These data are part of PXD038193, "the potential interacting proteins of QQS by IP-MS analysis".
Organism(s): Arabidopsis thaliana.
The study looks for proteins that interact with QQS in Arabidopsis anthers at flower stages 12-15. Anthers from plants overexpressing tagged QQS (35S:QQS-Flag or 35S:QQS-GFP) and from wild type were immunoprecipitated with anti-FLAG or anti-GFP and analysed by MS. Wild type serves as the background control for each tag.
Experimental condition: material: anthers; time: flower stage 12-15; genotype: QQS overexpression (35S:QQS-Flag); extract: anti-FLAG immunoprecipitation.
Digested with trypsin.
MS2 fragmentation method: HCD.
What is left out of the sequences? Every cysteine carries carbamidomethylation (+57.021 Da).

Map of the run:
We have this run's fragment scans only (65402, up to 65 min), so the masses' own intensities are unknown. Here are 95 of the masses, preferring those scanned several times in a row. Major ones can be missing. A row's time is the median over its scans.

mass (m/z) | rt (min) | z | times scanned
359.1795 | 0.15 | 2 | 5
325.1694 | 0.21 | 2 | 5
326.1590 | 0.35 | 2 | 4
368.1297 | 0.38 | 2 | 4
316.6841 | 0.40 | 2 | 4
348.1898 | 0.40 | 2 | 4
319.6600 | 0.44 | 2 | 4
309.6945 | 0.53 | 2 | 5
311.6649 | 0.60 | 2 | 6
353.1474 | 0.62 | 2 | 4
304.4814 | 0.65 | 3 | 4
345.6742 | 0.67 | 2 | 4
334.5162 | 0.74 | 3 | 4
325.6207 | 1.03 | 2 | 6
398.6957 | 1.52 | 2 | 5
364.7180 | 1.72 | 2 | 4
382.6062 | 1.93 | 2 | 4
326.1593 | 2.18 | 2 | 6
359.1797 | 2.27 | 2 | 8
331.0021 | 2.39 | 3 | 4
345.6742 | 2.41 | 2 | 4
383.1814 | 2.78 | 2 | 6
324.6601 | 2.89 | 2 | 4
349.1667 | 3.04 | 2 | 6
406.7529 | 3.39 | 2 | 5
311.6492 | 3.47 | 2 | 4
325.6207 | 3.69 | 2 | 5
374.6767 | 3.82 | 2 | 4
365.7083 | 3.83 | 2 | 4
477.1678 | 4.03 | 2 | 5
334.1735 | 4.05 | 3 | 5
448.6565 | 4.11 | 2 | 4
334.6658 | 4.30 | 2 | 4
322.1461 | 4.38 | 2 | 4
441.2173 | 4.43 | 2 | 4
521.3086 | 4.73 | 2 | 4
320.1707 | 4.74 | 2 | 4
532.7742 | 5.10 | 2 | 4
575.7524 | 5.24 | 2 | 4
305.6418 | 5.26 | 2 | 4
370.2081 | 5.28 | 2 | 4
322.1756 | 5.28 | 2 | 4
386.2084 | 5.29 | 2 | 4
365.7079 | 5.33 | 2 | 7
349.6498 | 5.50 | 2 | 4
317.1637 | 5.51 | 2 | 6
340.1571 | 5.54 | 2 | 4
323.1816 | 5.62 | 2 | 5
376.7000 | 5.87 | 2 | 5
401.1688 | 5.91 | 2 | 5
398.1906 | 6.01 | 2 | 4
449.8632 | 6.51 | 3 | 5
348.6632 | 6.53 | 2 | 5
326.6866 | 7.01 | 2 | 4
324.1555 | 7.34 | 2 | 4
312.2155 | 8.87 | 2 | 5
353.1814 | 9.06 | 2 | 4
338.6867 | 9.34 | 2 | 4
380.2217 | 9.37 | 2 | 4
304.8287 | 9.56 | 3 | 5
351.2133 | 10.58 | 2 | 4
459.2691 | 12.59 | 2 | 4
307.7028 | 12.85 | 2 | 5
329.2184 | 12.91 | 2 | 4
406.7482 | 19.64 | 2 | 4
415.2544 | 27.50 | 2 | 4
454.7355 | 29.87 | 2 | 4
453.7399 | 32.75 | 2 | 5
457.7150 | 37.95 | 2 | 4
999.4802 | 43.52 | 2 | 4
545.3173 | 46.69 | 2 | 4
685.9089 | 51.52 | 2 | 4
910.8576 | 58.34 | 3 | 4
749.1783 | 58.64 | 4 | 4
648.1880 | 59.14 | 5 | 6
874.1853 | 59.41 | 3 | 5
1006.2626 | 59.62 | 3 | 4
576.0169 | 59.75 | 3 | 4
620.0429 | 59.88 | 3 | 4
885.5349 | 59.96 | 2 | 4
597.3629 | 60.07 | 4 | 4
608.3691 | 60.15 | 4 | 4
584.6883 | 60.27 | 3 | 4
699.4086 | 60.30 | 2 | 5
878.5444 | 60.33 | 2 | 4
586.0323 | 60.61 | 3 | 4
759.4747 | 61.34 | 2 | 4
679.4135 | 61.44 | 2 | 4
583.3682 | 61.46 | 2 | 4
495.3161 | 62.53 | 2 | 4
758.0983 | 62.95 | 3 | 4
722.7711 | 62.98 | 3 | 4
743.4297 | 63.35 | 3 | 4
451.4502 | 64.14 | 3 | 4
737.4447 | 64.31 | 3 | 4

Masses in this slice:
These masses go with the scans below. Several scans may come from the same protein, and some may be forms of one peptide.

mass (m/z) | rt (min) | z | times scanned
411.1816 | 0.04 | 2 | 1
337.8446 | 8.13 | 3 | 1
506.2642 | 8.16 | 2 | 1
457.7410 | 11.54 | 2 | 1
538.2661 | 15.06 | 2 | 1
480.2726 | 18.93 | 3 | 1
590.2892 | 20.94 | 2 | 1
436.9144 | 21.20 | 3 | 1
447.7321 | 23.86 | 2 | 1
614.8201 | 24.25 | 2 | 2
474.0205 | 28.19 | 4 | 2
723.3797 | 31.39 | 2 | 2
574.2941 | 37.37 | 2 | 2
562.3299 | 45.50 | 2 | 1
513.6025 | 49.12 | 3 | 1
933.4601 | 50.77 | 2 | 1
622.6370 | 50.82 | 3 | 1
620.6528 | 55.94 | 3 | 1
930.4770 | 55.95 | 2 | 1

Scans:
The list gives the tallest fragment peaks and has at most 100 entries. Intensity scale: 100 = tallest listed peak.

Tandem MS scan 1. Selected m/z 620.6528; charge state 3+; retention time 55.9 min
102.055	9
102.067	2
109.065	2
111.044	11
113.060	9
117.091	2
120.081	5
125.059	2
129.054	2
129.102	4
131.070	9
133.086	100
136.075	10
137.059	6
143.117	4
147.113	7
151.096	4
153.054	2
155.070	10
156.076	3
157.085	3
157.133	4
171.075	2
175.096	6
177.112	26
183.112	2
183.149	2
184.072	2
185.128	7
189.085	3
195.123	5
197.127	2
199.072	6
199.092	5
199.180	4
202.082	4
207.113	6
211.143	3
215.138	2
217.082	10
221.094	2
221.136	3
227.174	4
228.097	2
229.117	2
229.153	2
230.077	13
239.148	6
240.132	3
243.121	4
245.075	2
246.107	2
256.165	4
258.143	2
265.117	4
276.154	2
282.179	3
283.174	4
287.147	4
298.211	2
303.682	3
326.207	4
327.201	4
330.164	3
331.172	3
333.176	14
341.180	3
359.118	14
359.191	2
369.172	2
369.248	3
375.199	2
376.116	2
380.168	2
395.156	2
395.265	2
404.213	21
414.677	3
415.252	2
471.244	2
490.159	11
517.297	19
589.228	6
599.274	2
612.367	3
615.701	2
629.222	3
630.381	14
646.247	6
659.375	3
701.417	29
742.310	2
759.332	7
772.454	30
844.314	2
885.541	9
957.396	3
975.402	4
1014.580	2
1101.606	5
Putative IDs:
1. NDEMVGISELAALIAGEK, probability 0.99
Protein: Protein ECERIFERUM 2 (CER2, Q39048)
Peak annotations:
102.055 → imm E
129.102 → y(1)-H2O+
147.113 → y(1)+
202.082 → a(2)+
230.077 → b(2)+
256.165 → internal-LAA
258.143 → y(2)-H2O+
276.154 → y(2)+
298.211 → internal-ALI
330.164 → internal-ISE
333.176 → y(3)+
359.118 → b(3)+
369.248 → internal-LAAL
376.116 → internal-DEM
404.213 → y(4)+
490.159 → b(4)+
517.297 → y(5)+
589.228 → b(5)+
612.367 → y(6)-H2O+
629.222 → b(6)-NH3+
630.381 → y(6)+
646.247 → b(6)+
701.417 → y(7)+
742.310 → b(7)-NH3+
759.332 → b(7)+
772.454 → y(8)+
885.541 → y(9)+
957.396 → b(9)-H2O+
975.402 → b(9)+
1014.580 → y(10)+
1101.606 → y(11)+

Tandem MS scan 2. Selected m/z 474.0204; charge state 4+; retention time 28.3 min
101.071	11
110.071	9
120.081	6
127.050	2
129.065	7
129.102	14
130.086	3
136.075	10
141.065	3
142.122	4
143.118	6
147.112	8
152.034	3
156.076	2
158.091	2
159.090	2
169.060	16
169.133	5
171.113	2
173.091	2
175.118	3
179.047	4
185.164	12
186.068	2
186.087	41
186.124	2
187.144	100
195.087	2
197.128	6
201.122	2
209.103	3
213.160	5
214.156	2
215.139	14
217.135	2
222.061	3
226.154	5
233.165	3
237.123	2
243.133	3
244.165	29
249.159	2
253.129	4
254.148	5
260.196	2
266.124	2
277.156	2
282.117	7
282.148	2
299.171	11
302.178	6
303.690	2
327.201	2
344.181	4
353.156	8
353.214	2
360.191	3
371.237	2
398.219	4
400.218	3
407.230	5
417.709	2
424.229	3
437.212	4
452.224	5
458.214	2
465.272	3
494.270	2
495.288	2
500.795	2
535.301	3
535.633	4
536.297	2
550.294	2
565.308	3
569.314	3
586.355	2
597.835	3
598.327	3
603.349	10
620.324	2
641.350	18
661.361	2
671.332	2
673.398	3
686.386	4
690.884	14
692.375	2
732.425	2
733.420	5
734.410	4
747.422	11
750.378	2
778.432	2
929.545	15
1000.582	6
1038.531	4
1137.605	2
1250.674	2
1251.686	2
Putative IDs:
1. TLGQLVSGHAPTKPVYPK, probability 0.99
Protein: Protein ECERIFERUM 2 (CER2, Q39048)
Peak annotations:
101.071 → imm Q
110.071 → imm H
129.102 → y(1)-H2O+
130.086 → y(1)-NH3+
136.075 → imm Y
143.118 → internal-LG-CO
147.112 → y(1)+
158.091 → internal-GQ-CO
171.113 → internal-LG
185.164 → internal-LV-CO
186.087 → internal-GQ
187.144 → a(2)+
195.087 → internal-GH
197.128 → b(2)-H2O+
209.103 → internal-HA
213.160 → internal-LV
215.139 → b(2)+
226.154 → y(2)-H2O+
244.165 → y(2)+
254.148 → b(3)-H2O+
266.124 → internal-GHA
282.117 → internal-SGH
299.171 → internal-LGQ
302.178 → y(5)++
327.201 → internal-PTK
353.156 → internal-SGHA
360.191 → internal-PVY
400.218 → b(4)+
407.230 → y(3)+
465.272 → y(8)++
495.288 → b(5)-H2O+
500.795 → y(9)++
597.835 → y(11)++
603.349 → y(5)+
641.350 → y(12)++
686.386 → internal-PTKPVY
690.884 → y(13)++
747.422 → y(14)++
929.545 → y(8)+
1000.582 → y(9)+

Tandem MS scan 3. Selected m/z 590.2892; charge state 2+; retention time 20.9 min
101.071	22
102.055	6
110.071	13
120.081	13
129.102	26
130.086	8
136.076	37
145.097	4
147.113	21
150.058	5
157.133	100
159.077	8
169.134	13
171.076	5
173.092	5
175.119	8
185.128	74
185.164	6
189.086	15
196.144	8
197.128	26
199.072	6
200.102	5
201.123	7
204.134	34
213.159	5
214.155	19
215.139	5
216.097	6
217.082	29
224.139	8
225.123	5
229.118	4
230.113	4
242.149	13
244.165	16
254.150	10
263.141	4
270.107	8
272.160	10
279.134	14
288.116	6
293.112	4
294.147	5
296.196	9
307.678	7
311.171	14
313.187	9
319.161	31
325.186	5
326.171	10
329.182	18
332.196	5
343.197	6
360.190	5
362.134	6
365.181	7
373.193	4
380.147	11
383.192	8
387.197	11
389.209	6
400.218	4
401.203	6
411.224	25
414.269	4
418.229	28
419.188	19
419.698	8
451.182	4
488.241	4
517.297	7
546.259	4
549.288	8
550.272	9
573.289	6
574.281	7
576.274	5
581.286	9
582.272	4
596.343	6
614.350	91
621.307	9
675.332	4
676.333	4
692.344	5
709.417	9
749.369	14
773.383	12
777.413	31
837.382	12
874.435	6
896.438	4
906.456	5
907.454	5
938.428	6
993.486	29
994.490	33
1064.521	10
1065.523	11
Putative IDs:
1. QLTPM[Oxidation]DLAM[Oxidation]K, probability 0.90
Protein: Protein ECERIFERUM 2 (CER2, Q39048)
Peak annotations:
101.071 → a(1)+
129.102 → y(1)-H2O+
130.086 → y(1)-NH3+
147.113 → y(1)+
214.155 → a(2)+
224.139 → b(2)-H2O+
225.123 → b(2)-NH3+
242.149 → b(2)+
294.147 → y(2)+
325.186 → b(3)-H2O+
326.171 → b(3)-NH3+
343.197 → b(3)+
365.181 → y(3)+
414.269 → y(4)-CH4SO+
576.274 → y(5)-NH3+
581.286 → precursor-H2O++
676.333 → y(6)-CH4SO+
773.383 → y(7)-CH4SO+
837.382 → y(7)+
874.435 → y(8)-CH4SO+
938.428 → y(8)+

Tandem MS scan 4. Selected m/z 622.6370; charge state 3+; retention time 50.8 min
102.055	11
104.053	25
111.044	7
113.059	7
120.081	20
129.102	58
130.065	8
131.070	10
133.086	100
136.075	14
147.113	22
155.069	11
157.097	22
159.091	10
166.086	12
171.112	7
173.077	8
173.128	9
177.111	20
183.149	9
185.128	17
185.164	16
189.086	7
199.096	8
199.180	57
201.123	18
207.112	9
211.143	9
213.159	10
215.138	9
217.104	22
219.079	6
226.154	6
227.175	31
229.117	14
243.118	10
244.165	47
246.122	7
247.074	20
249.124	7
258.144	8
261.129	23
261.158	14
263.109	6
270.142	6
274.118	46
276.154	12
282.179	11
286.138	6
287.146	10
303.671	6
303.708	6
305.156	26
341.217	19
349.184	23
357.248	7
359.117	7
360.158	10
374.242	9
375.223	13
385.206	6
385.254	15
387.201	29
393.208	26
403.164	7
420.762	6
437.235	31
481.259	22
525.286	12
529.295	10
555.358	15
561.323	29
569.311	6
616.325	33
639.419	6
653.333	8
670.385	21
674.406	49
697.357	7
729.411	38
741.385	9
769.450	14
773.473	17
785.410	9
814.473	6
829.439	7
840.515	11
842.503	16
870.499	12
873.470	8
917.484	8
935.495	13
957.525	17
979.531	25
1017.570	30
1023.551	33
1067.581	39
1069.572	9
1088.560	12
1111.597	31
Putative IDs:
1. SSTCWNEDLVISVVEK, probability 0.90
Protein: Protein ECERIFERUM 2 (CER2, Q39048)
Peak annotations:
102.055 → imm E
129.102 → y(1)-H2O+
147.113 → y(1)+
159.091 → imm W
258.144 → y(2)-H2O+
276.154 → y(2)+
375.223 → y(3)+
561.323 → y(5)+
674.406 → y(6)+
773.473 → y(7)+

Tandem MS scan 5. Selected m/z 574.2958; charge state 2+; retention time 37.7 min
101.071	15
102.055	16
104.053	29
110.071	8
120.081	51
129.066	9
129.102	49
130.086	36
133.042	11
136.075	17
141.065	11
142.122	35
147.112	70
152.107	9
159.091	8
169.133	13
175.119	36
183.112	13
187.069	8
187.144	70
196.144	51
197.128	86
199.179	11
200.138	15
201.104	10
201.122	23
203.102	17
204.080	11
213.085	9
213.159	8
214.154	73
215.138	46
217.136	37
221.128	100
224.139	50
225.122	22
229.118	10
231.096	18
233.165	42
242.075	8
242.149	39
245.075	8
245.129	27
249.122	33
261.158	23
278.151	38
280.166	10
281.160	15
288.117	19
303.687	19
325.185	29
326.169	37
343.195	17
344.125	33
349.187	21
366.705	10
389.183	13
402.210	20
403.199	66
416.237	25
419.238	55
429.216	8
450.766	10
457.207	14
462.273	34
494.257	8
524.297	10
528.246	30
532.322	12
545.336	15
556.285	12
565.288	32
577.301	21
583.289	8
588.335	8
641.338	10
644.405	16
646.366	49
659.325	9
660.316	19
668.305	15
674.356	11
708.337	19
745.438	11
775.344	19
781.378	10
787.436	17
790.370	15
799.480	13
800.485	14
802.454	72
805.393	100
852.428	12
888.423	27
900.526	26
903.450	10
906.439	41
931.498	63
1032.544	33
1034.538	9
Against scan 3, the neutral mass is about 31.99 Da lighter. Shared peaks include that scan's b(2)+, b(3)+ and y(1)+. Shifted by that mass: scan 3's y(7)+ to 805.393, y(8)+ to 906.439.
Putative IDs:
1. QLTPMDLAMK, probability 0.99
Protein: Protein ECERIFERUM 2 (CER2, Q39048)
Peak annotations:
101.071 → a(1)+
104.053 → imm M
129.102 → y(1)-H2O+
130.086 → y(1)-NH3+
147.112 → y(1)+
214.154 → a(2)+
224.139 → b(2)-H2O+
225.122 → b(2)-NH3+
242.149 → b(2)+
278.151 → y(2)+
325.185 → b(3)-H2O+
326.169 → b(3)-NH3+
343.195 → b(3)+
344.125 → internal-PMD
349.187 → y(3)+
403.199 → y(7)++
457.207 → internal-PMDL
462.273 → y(4)+
528.246 → internal-PMDLA
565.288 → precursor-H2O++
577.301 → y(5)+
668.305 → b(6)-H2O+
708.337 → y(6)+
781.378 → b(7)-H2O+
805.393 → y(7)+
852.428 → b(8)-H2O+
888.423 → y(8)-H2O+
906.439 → y(8)+
Looks chimeric with: ITEGVNLPFR, charge 2, m/z 573.32; its peaks: y(1)+ 175.119, b(2)+ 215.138, y(3)+ 419.238, y(4)+ 532.322, y(5)+ 646.366, y(7)+ 802.454, y(8)+ 931.498, y(9)+ 1032.544

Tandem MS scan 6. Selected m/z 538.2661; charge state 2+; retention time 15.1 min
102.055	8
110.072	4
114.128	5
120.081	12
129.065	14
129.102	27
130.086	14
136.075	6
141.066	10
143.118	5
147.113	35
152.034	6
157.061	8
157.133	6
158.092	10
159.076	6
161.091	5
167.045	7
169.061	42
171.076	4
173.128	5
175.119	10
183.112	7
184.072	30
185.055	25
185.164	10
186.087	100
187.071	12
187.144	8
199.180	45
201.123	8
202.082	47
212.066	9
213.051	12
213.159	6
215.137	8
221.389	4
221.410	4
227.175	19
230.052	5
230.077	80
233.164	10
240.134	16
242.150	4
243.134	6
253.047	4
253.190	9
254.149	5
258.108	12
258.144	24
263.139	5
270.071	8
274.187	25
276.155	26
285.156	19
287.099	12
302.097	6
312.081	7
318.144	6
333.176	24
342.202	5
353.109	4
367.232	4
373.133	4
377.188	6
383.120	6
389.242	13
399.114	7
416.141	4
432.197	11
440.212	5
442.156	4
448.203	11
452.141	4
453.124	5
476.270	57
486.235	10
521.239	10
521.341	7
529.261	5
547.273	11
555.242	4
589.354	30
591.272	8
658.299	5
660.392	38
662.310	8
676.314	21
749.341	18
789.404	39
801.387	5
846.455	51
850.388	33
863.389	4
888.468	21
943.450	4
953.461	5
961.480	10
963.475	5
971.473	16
Putative IDs:
1. NDGEAISIEK, probability 0.99
Protein: Protein ECERIFERUM 2 (CER2, Q39048)
Peak annotations:
102.055 → imm E
129.102 → y(1)-H2O+
130.086 → y(1)-NH3+
147.113 → y(1)+
202.082 → a(2)+
212.066 → b(2)-H2O+
213.051 → b(2)-NH3+
230.077 → b(2)+
258.108 → internal-GEA
258.144 → y(2)-H2O+
270.071 → b(3)-NH3+
276.155 → y(2)+
287.099 → b(3)+
302.097 → internal-DGE
373.133 → internal-DGEA
389.242 → y(3)+
399.114 → b(4)-NH3+
416.141 → b(4)+
476.270 → y(4)+
529.261 → precursor-H2O++
589.354 → y(5)+
660.392 → y(6)+
846.455 → y(8)+
961.480 → y(9)+
Looks chimeric with: LLTSASDDVR, charge 2, m/z 538.78; its peaks: y(1)+ 175.119, b(2)+ 227.175, y(2)+ 274.187, y(5)+ 591.272, y(6)+ 662.310, y(7)+ 749.341, y(8)+ 850.388, y(9)+ 963.475

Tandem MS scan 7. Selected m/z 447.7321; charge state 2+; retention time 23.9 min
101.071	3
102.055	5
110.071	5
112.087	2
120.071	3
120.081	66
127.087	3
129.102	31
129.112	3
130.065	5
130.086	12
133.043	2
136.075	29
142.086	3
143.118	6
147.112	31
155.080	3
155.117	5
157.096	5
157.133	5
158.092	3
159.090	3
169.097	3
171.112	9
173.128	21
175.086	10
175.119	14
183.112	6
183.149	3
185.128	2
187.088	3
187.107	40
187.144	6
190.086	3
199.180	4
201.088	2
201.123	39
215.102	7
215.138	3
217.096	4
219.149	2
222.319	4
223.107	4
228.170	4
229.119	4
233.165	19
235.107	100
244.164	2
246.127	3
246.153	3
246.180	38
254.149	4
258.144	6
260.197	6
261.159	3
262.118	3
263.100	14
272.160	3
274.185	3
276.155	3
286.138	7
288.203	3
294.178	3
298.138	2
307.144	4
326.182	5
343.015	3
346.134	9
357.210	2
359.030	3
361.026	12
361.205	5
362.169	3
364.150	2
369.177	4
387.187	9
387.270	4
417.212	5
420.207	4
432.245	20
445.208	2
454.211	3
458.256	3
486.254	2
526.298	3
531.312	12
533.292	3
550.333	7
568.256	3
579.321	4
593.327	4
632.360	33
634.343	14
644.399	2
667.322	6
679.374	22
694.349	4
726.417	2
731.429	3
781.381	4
Putative IDs:
1. DFTVADVK, probability 0.99
Protein: Protein ECERIFERUM 2 (CER2, Q39048)
Peak annotations:
120.081 → imm F
129.102 → y(1)-H2O+
130.086 → y(1)-NH3+
147.112 → y(1)+
228.170 → y(2)-H2O+
235.107 → a(2)+
246.180 → y(2)+
254.149 → internal-TVA-H2O
263.100 → b(2)+
272.160 → internal-TVA
286.138 → internal-VAD
361.205 → y(3)+
364.150 → b(3)+
387.187 → internal-TVAD
432.245 → y(4)+
445.208 → b(4)-H2O+
531.312 → y(5)+
632.360 → y(6)+

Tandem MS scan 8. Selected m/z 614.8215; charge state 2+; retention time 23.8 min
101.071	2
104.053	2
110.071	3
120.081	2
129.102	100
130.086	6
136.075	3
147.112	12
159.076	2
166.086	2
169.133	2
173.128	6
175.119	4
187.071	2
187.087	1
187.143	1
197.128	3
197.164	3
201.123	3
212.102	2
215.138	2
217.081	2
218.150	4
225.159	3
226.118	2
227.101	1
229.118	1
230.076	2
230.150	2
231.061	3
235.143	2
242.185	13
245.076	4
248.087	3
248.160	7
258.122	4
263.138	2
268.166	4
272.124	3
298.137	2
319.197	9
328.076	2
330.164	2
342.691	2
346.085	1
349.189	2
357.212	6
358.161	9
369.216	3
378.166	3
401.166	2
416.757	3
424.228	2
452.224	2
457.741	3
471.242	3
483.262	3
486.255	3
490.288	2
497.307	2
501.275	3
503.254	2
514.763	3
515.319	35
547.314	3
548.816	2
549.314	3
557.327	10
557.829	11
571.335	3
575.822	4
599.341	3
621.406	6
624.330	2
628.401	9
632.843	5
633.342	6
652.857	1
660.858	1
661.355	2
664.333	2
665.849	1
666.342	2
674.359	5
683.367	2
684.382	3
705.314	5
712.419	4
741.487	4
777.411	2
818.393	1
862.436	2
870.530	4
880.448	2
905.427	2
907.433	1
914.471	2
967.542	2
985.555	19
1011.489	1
Putative IDs:
1. SLNHIDSLMAK, probability 0.90
Protein: Protein ECERIFERUM 2 (CER2, Q39048)
Peak annotations:
104.053 → imm M
110.071 → imm H
129.102 → y(1)-H2O+
130.086 → y(1)-NH3+
147.112 → y(1)+
173.128 → a(2)+
201.123 → b(2)+
218.150 → y(2)+
298.137 → b(3)-NH3+
349.189 → y(3)+
424.228 → a(4)+
452.224 → b(4)+
457.741 → y(8)++
514.763 → y(9)++
664.333 → y(6)+
777.411 → y(7)+
862.436 → b(8)-H2O+
880.448 → b(8)+
914.471 → y(8)+
1011.489 → b(9)+

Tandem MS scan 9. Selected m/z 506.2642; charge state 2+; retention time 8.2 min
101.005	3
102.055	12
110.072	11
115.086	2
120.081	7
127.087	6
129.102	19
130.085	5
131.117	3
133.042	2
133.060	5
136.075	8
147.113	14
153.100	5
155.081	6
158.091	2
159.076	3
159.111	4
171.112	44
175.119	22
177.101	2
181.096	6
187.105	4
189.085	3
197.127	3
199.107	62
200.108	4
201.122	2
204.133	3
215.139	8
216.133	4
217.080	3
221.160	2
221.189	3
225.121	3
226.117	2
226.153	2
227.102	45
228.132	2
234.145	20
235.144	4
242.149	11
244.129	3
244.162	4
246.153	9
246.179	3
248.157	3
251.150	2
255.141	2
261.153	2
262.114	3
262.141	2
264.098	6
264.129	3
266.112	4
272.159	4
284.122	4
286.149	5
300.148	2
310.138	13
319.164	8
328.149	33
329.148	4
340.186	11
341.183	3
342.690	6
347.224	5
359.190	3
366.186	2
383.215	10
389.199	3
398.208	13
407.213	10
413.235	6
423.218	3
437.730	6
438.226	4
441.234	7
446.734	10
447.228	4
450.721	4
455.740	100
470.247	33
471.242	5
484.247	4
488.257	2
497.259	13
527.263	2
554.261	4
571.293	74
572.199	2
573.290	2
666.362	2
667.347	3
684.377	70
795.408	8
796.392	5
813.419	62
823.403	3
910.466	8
Putative IDs:
1. TPELTSHAR, probability 0.99
Protein: Protein ECERIFERUM 2 (CER2, Q39048)
Peak annotations:
102.055 → imm E
110.072 → imm H
158.091 → y(1)-NH3+
171.112 → a(2)+
175.119 → y(1)+
181.096 → b(2)-H2O+
189.085 → internal-TS
197.127 → internal-LT-H2O
199.107 → b(2)+
215.139 → internal-LT
227.102 → internal-PE
246.153 → y(2)+
286.149 → y(5)++
310.138 → b(3)-H2O+
328.149 → b(3)+
340.186 → internal-PEL
342.690 → y(6)++
366.186 → y(3)-NH3+
383.215 → y(3)+
398.208 → y(7)-H2O++
407.213 → y(7)++
413.235 → a(4)+
423.218 → b(4)-H2O+
441.234 → b(4)+
446.734 → y(8)-H2O++
447.228 → y(8)-NH3++
455.740 → y(8)++
470.247 → y(4)+
497.259 → precursor-H2O++
554.261 → y(5)-NH3+
571.293 → y(5)+
666.362 → y(6)-H2O+
667.347 → y(6)-NH3+
684.377 → y(6)+
795.408 → y(7)-H2O+
796.392 → y(7)-NH3+
813.419 → y(7)+
910.466 → y(8)+

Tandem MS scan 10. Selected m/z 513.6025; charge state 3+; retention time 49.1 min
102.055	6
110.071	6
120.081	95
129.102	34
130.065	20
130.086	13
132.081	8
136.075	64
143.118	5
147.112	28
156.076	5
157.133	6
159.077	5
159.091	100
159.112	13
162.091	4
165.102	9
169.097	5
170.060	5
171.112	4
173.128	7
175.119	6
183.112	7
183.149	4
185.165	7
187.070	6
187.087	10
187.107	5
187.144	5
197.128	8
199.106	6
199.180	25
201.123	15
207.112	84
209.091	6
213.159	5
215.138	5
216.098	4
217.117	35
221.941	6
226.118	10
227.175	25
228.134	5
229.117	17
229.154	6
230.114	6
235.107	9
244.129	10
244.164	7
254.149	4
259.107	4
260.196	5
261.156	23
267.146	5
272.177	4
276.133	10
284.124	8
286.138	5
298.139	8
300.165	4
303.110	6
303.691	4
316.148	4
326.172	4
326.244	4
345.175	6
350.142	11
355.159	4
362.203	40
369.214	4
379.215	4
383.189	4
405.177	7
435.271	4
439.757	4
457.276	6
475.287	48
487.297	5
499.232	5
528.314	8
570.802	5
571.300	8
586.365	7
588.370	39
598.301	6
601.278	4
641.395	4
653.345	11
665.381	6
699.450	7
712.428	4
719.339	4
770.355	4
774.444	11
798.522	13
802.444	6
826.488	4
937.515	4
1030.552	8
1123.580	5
Putative IDs:
1. IDSVGEYWLLTNK via the M+1 peak, probability 0.99
Protein: Protein ECERIFERUM 2 (CER2, Q39048)
Peak annotations:
102.055 → imm E
129.102 → y(1)-H2O+
130.086 → y(1)-NH3+
136.075 → imm Y
147.112 → y(1)+
159.091 → imm W
201.123 → a(2)+
229.117 → b(2)+
244.129 → y(2)-NH3+
261.156 → y(2)+
286.138 → internal-VGE
298.139 → b(3)-H2O+
316.148 → b(3)+
345.175 → y(3)-NH3+
362.203 → y(3)+
379.215 → y(6)-NH3++
457.276 → y(4)-H2O+
475.287 → y(4)+
588.370 → y(5)+
601.278 → b(6)+
774.444 → y(6)+
937.515 → y(7)+
1123.580 → y(9)+

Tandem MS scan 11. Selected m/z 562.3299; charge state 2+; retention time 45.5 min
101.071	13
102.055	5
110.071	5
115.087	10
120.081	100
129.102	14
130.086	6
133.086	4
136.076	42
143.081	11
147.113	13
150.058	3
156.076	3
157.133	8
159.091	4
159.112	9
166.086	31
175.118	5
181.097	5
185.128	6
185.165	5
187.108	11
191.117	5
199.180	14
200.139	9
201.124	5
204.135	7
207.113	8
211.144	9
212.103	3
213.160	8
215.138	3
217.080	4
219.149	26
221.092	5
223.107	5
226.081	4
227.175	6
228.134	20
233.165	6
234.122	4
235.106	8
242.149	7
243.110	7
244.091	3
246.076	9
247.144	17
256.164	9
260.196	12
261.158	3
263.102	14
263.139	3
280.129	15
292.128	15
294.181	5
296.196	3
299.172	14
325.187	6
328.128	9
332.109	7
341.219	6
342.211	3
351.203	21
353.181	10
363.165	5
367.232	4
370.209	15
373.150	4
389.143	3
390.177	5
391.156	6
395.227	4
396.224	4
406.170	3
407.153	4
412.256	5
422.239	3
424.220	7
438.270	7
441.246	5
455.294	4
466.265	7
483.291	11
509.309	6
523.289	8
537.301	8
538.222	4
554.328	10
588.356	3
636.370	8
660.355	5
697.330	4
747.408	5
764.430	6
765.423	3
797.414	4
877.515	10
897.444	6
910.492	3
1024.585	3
Putative IDs:
1. VFLQITQFK, probability 0.99
Protein: Protein ECERIFERUM 2 (CER2, Q39048)
Peak annotations:
101.071 → imm Q
120.081 → imm F
129.102 → y(1)-H2O+
130.086 → y(1)-NH3+
147.113 → y(1)+
219.149 → a(2)+
247.144 → b(2)+
294.181 → y(2)+
422.239 → y(3)+
523.289 → y(4)+
636.370 → y(5)+
747.408 → y(6)-NH3+
764.430 → y(6)+
877.515 → y(7)+
1024.585 → y(8)+

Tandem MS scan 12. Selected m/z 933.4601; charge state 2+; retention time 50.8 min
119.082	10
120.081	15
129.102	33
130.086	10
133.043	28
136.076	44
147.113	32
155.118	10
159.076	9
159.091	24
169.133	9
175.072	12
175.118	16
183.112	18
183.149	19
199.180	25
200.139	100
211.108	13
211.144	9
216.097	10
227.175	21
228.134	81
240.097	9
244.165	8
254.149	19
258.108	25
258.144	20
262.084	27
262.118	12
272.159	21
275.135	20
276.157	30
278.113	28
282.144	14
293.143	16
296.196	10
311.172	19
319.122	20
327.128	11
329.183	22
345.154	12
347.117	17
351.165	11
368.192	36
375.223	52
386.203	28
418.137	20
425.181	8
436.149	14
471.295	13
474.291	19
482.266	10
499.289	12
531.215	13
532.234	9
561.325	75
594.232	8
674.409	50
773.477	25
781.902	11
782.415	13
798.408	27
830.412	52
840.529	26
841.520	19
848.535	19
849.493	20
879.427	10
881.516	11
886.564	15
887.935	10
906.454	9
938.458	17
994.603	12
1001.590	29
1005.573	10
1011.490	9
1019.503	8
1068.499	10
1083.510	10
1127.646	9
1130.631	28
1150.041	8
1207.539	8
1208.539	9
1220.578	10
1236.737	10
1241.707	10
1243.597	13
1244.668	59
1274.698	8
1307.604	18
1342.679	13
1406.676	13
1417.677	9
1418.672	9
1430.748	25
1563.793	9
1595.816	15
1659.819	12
The same neutral mass as scan 4, in a different charge state and at about the same time. The peaks in common include scan 4's y(1)+, y(2)+, y(3)+, y(5)+, y(6)+ and y(7)+.
Putative IDs:
1. SSTCWNEDLVISVVEK, probability 0.90
Protein: Protein ECERIFERUM 2 (CER2, Q39048)
Peak annotations:
129.102 → y(1)-H2O+
130.086 → y(1)-NH3+
133.043 → imm C(cam)
147.113 → y(1)+
159.091 → imm W
175.072 → b(2)+
258.108 → b(3)-H2O+
258.144 → y(2)-H2O+
276.157 → y(2)+
375.223 → y(3)+
418.137 → b(4)-H2O+
436.149 → b(4)+
474.291 → y(4)+
561.325 → y(5)+
674.409 → y(6)+
773.477 → y(7)+
886.564 → y(8)+
1001.590 → y(9)+
1130.631 → y(10)+
1244.668 → y(11)+
1430.748 → y(12)+

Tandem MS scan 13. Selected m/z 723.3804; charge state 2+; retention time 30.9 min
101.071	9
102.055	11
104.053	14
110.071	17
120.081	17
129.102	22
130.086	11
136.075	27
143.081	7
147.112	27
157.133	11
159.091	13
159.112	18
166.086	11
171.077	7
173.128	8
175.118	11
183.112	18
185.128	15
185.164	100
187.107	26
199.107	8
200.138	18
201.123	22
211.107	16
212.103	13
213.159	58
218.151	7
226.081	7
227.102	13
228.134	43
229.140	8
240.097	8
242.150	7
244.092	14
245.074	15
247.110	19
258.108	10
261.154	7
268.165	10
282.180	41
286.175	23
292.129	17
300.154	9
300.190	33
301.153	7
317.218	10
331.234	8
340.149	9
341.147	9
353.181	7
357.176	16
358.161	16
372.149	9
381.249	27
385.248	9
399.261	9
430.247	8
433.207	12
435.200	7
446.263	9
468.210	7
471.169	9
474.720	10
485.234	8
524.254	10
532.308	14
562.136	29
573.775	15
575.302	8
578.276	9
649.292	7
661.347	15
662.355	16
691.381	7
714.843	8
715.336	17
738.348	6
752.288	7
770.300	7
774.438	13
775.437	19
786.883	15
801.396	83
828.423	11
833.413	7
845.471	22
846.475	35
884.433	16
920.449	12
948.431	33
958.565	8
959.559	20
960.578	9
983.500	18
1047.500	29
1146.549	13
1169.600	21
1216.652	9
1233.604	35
Putative IDs:
1. IVSVVM[Oxidation]PEEDLAK, probability 0.99
Protein: Protein ECERIFERUM 2 (CER2, Q39048)
Peak annotations:
102.055 → imm E
104.053 → imm M
129.102 → y(1)-H2O+
130.086 → y(1)-NH3+
147.112 → y(1)+
185.164 → a(2)+
200.138 → y(2)-H2O+
201.123 → y(2)-NH3+
213.159 → b(2)+
218.151 → y(2)+
268.165 → internal-VSV-H2O
282.180 → b(3)-H2O+
286.175 → internal-VSV
300.154 → internal-DLA
300.190 → b(3)+
331.234 → y(3)+
340.149 → internal-EDL-H2O
358.161 → internal-EDL
381.249 → b(4)-H2O+
399.261 → b(4)+
433.207 → internal-SVVM[Oxidation]
446.263 → y(4)+
471.169 → internal-PEED
474.720 → y(8)++
524.254 → y(9)++
575.302 → y(5)+
691.381 → precursor-CH4SO++
801.396 → y(7)+
884.433 → y(8)-CH4SO+
948.431 → y(8)+
983.500 → y(9)-CH4SO+
1047.500 → y(9)+
1169.600 → y(11)-CH4SO+
1233.604 → y(11)+
Looks chimeric with: LNEQLAIESQGLK, charge 2, m/z 721.90; its peaks: b(2)+ 228.134, y(3)+ 317.218, b(3)+ 357.176, b(4)+ 485.234, y(5)+ 532.308, y(6)+ 661.347, y(7)+ 774.438, y(8)+ 845.471

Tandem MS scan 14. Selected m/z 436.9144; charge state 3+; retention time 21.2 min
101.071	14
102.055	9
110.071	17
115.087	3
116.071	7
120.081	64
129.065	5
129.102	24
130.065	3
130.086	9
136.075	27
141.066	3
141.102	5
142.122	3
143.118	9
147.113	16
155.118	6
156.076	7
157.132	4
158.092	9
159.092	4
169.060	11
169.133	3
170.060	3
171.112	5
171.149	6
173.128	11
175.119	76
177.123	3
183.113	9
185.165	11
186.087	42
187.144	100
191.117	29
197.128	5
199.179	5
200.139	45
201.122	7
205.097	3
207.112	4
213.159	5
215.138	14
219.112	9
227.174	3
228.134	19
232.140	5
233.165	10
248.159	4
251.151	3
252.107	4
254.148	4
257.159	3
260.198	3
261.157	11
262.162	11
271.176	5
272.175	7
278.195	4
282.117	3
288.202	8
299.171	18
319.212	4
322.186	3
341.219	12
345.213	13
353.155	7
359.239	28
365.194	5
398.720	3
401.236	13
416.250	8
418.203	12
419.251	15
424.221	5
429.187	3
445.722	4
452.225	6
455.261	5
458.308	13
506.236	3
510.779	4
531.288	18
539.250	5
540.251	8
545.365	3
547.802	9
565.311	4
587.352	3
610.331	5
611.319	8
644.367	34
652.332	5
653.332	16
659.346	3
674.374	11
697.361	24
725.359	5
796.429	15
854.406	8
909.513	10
Relative to scan 2, this peptide measures about 584.33 Da lighter. Recurring here: scan 2's b(2)+ and y(1)+. Moved by the same mass, divided by the ion's charge: that scan's y(8)+ to 345.213 (y(3)+ here), y(9)+ to 416.250 (y(4)+ here), y(13)++ to 398.720 (y(8)++ here), y(14)++ to 455.261 (y(9)++ here).
Putative IDs:
1. TLGQLVSGHAPTK, probability 0.99
Protein: Protein ECERIFERUM 2 (CER2, Q39048)
Peak annotations:
101.071 → imm Q
110.071 → imm H
116.071 → y(2)-NH3++
129.102 → y(1)-H2O+
130.086 → y(1)-NH3+
147.113 → y(1)+
187.144 → a(2)+
197.128 → b(2)-H2O+
215.138 → b(2)+
248.159 → y(2)+
254.148 → b(3)-H2O+
282.117 → internal-SGH
299.171 → internal-LGQ
341.219 → internal-QLV
345.213 → y(3)+
353.155 → internal-SGHA
398.720 → y(8)++
416.250 → y(4)+
455.261 → y(9)++
510.779 → y(10)-NH3++
531.288 → b(11)++
547.802 → y(11)++
610.331 → y(6)+
697.361 → y(7)+
796.429 → y(8)+
909.513 → y(9)+

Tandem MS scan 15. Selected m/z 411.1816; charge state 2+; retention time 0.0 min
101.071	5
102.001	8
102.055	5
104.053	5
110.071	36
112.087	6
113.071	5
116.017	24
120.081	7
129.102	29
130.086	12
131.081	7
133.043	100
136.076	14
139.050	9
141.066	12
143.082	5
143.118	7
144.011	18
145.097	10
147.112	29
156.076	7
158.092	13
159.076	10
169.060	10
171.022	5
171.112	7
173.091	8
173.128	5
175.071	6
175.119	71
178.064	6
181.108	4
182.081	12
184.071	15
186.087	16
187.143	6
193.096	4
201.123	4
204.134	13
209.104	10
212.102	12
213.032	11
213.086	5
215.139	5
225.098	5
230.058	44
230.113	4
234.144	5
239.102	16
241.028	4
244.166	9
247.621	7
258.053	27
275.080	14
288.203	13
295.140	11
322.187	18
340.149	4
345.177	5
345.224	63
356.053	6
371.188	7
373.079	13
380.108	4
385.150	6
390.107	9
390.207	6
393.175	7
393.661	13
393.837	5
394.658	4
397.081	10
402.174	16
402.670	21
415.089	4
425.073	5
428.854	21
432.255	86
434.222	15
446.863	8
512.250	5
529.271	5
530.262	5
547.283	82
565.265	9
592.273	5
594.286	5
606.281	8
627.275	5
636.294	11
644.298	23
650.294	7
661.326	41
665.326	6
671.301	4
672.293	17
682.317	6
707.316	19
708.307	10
Putative IDs:
1. CNDSGIR, probability 0.99
Protein: Protein ECERIFERUM 2 (CER2, Q39048)
Peak annotations:
112.087 → imm R-NH3
133.043 → a(1)+
143.118 → internal-GI-CO
158.092 → y(1)-NH3+
171.112 → internal-GI
175.119 → y(1)+
258.053 → b(2)-NH3+
275.080 → b(2)+
288.203 → y(2)+
345.224 → y(3)+
373.079 → b(3)-NH3+
390.107 → b(3)+
402.174 → precursor-H2O++
402.670 → precursor-NH3++
432.255 → y(4)+
529.271 → y(5)-H2O+
547.283 → y(5)+
644.298 → y(6)-NH3+
661.326 → y(6)+

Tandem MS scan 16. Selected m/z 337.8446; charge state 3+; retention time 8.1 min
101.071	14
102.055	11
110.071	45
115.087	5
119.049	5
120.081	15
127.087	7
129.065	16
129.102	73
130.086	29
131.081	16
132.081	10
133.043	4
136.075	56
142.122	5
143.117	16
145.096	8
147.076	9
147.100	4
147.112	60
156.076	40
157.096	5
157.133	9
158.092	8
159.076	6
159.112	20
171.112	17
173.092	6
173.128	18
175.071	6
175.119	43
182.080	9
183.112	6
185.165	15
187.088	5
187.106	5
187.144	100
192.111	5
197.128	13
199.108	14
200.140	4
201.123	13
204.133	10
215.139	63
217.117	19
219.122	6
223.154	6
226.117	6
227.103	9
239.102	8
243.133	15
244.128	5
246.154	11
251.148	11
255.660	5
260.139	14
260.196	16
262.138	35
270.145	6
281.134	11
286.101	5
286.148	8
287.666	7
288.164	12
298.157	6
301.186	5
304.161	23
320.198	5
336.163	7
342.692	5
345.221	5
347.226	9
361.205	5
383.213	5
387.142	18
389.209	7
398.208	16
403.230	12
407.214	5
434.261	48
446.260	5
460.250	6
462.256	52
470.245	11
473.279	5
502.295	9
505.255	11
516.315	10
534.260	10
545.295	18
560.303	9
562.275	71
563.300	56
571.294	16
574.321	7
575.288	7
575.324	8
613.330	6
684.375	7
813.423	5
Same neutral mass as scan 9, at another charge and at about the same time. The peaks in common include that scan's y(3)+, y(4)+, y(5)+, y(5)++, y(6)+, y(6)++, y(7)+ and y(7)++.
Putative IDs:
1. TPELTSHAR, probability 0.90
Protein: Protein ECERIFERUM 2 (CER2, Q39048)
Peak annotations:
102.055 → imm E
110.071 → imm H
158.092 → y(1)-NH3+
171.112 → a(2)+
175.119 → y(1)+
192.111 → y(3)++
199.108 → b(2)+
246.154 → y(2)+
286.148 → y(5)++
304.161 → y(8)+++
342.692 → y(6)++
383.213 → y(3)+
398.208 → y(7)-H2O++
407.214 → y(7)++
470.245 → y(4)+
571.294 → y(5)+
684.375 → y(6)+
813.423 → y(7)+

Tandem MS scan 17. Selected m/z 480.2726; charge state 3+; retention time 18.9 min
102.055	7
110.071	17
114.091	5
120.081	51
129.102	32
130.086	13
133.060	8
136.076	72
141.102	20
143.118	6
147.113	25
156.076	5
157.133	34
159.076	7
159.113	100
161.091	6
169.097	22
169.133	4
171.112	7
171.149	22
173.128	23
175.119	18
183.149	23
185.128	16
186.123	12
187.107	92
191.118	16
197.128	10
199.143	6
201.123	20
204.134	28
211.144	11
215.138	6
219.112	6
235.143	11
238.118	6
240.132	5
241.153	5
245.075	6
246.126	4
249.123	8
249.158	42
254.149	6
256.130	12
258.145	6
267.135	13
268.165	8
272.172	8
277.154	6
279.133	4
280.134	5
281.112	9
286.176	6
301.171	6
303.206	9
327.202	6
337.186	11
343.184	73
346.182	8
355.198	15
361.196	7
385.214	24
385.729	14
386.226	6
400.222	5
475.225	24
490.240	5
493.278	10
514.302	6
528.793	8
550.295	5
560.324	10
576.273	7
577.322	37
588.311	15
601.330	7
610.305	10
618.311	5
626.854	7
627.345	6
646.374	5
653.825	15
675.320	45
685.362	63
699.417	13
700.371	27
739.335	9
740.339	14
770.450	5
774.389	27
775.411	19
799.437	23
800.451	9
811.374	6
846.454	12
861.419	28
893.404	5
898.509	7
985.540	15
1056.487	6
Putative IDs:
1. SVVPASVVGENKPR, probability 0.99
Protein: Protein ECERIFERUM 2 (CER2, Q39048)
Peak annotations:
102.055 → imm E
159.113 → a(2)+
169.097 → b(2)-H2O+
175.119 → y(1)+
187.107 → b(2)+
238.118 → internal-PAS-H2O
240.132 → internal-ASV-H2O
256.130 → internal-PAS
258.145 → internal-ASV
268.165 → b(3)-H2O+
272.172 → y(2)+
286.176 → b(3)+
355.198 → internal-VPAS
385.214 → y(11)+++
400.222 → y(7)++
493.278 → y(9)++
514.302 → y(4)+
528.793 → y(10)++
577.322 → y(11)++
626.854 → y(12)++
700.371 → y(6)+
799.437 → y(7)+
898.509 → y(8)+
985.540 → y(9)+

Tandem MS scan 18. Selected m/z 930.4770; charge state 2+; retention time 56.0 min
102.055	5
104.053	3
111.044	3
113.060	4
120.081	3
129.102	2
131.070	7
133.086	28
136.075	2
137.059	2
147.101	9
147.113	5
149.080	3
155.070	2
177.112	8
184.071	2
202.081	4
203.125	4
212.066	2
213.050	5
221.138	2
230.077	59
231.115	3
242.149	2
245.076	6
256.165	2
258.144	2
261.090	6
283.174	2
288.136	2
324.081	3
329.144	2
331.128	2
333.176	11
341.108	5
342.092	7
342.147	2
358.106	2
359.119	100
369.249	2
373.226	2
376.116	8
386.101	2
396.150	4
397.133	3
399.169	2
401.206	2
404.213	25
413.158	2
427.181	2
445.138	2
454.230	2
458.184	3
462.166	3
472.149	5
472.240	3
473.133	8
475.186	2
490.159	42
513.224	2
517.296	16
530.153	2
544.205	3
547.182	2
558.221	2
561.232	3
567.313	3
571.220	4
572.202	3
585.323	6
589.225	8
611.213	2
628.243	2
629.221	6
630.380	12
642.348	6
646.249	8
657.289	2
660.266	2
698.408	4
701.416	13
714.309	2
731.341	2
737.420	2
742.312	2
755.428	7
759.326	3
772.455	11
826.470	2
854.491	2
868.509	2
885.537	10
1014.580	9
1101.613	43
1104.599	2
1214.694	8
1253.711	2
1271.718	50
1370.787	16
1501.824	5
Same neutral mass as scan 1, in a different charge state and at about the same time. Shared peaks include scan 1's y(4)+, y(5)+, y(6)+, y(7)+, y(8)+, y(9)+, y(10)+ and y(11)+.
Putative IDs:
1. NDEMVGISELAALIAGEK, probability 0.99
Protein: Protein ECERIFERUM 2 (CER2, Q39048)
Peak annotations:
102.055 → imm E
104.053 → imm M
129.102 → y(1)-H2O+
147.113 → y(1)+
202.081 → a(2)+
212.066 → b(2)-H2O+
213.050 → b(2)-NH3+
230.077 → b(2)+
231.115 → internal-MV
242.149 → internal-IAG
245.076 → internal-DE
256.165 → internal-LAA
258.144 → y(2)-H2O+
261.090 → internal-EM
288.136 → internal-MVG
333.176 → y(3)+
341.108 → b(3)-H2O+
342.092 → b(3)-NH3+
358.106 → internal-DEM-H2O
359.119 → b(3)+
369.249 → internal-LAAL
376.116 → internal-DEM
404.213 → y(4)+
462.166 → a(4)+
472.149 → b(4)-H2O+
473.133 → b(4)-NH3+
475.186 → internal-DEMV
490.159 → b(4)+
517.296 → y(5)+
561.232 → a(5)+
571.220 → b(5)-H2O+
572.202 → b(5)-NH3+
589.225 → b(5)+
628.243 → b(6)-H2O+
629.221 → b(6)-NH3+
630.380 → y(6)+
646.249 → b(6)+
701.416 → y(7)+
731.341 → a(7)+
742.312 → b(7)-NH3+
755.428 → y(8)-NH3+
759.326 → b(7)+
772.455 → y(8)+
868.509 → y(9)-NH3+
885.537 → y(9)+
1014.580 → y(10)+
1101.613 → y(11)+
1214.694 → y(12)+
1253.711 → y(13)-H2O+
1271.718 → y(13)+
1370.787 → y(14)+
1501.824 → y(15)+

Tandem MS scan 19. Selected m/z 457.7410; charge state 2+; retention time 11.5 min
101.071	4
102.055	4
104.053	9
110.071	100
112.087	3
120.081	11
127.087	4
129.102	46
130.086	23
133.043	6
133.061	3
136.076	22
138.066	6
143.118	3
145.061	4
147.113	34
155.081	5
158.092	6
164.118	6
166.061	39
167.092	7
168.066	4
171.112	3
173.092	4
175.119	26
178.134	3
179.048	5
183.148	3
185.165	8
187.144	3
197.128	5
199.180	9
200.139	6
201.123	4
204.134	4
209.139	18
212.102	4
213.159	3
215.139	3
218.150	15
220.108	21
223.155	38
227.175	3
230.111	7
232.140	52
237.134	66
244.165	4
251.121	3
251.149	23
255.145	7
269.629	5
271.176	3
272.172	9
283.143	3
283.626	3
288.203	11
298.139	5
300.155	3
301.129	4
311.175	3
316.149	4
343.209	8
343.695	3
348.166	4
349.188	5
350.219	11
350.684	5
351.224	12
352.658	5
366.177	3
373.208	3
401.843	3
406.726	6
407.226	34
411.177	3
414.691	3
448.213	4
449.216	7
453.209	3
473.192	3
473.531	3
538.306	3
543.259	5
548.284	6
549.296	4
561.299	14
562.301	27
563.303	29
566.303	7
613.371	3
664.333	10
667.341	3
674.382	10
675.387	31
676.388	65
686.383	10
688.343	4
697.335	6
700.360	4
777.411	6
Relative to scan 8, this peptide measures about 314.16 Da lighter. The peaks in common include that scan's y(1)+, y(2)+, y(3)+, y(6)+ and y(7)+. Shifted by that mass: that scan's b(9)+ to 697.335 (b(6)+ here).
Putative IDs:
1. HIDSLMAK, probability 0.99
Protein: Protein ECERIFERUM 2 (CER2, Q39048)
Peak annotations:
104.053 → imm M
110.071 → imm H
129.102 → y(1)-H2O+
130.086 → y(1)-NH3+
147.113 → y(1)+
200.139 → y(2)-H2O+
201.123 → y(2)-NH3+
218.150 → y(2)+
223.155 → a(2)+
251.149 → b(2)+
298.139 → internal-IDS-H2O
316.149 → internal-IDS
348.166 → b(3)-H2O+
349.188 → y(3)+
366.177 → b(3)+
453.209 → b(4)+
548.284 → b(5)-H2O+
664.333 → y(6)+
697.335 → b(6)+
777.411 → y(7)+

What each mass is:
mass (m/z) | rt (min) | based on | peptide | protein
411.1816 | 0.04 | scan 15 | CNDSGIR | CER2
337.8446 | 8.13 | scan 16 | TPELTSHAR | CER2
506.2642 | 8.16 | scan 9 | TPELTSHAR | CER2
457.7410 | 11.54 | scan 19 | HIDSLMAK | CER2
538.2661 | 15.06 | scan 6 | NDGEAISIEK | CER2
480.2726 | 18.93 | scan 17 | SVVPASVVGENKPR | CER2
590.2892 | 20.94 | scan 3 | QLTPM[Oxidation]DLAM[Oxidation]K | CER2
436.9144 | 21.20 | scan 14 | TLGQLVSGHAPTK | CER2
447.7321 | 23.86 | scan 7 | DFTVADVK | CER2
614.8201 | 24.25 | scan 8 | SLNHIDSLMAK | CER2
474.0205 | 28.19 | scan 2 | TLGQLVSGHAPTKPVYPK | CER2
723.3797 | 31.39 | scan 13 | IVSVVM[Oxidation]PEEDLAK | CER2
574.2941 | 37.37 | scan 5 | QLTPMDLAMK | CER2
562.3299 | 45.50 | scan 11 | VFLQITQFK | CER2
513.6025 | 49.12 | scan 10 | IDSVGEYWLLTNK via the M+1 peak | CER2
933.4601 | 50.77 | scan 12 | SSTCWNEDLVISVVEK | CER2
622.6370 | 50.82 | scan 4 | SSTCWNEDLVISVVEK | CER2
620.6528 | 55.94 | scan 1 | NDEMVGISELAALIAGEK | CER2
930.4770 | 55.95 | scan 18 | NDEMVGISELAALIAGEK | CER2

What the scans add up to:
- Scans 1, 2, 3, 4, 5, 6, 7, 8, 9, 10, 11, 12, 13, 14, 15, 16, 17, 18 and 19: 15 peptides of Protein ECERIFERUM 2 (CER2, Q39048). These scans cover residues 13-36, 51-58, 97-103, 146-154, 180-229, 240-250, 292-325 and 399-411 of its 421 residues.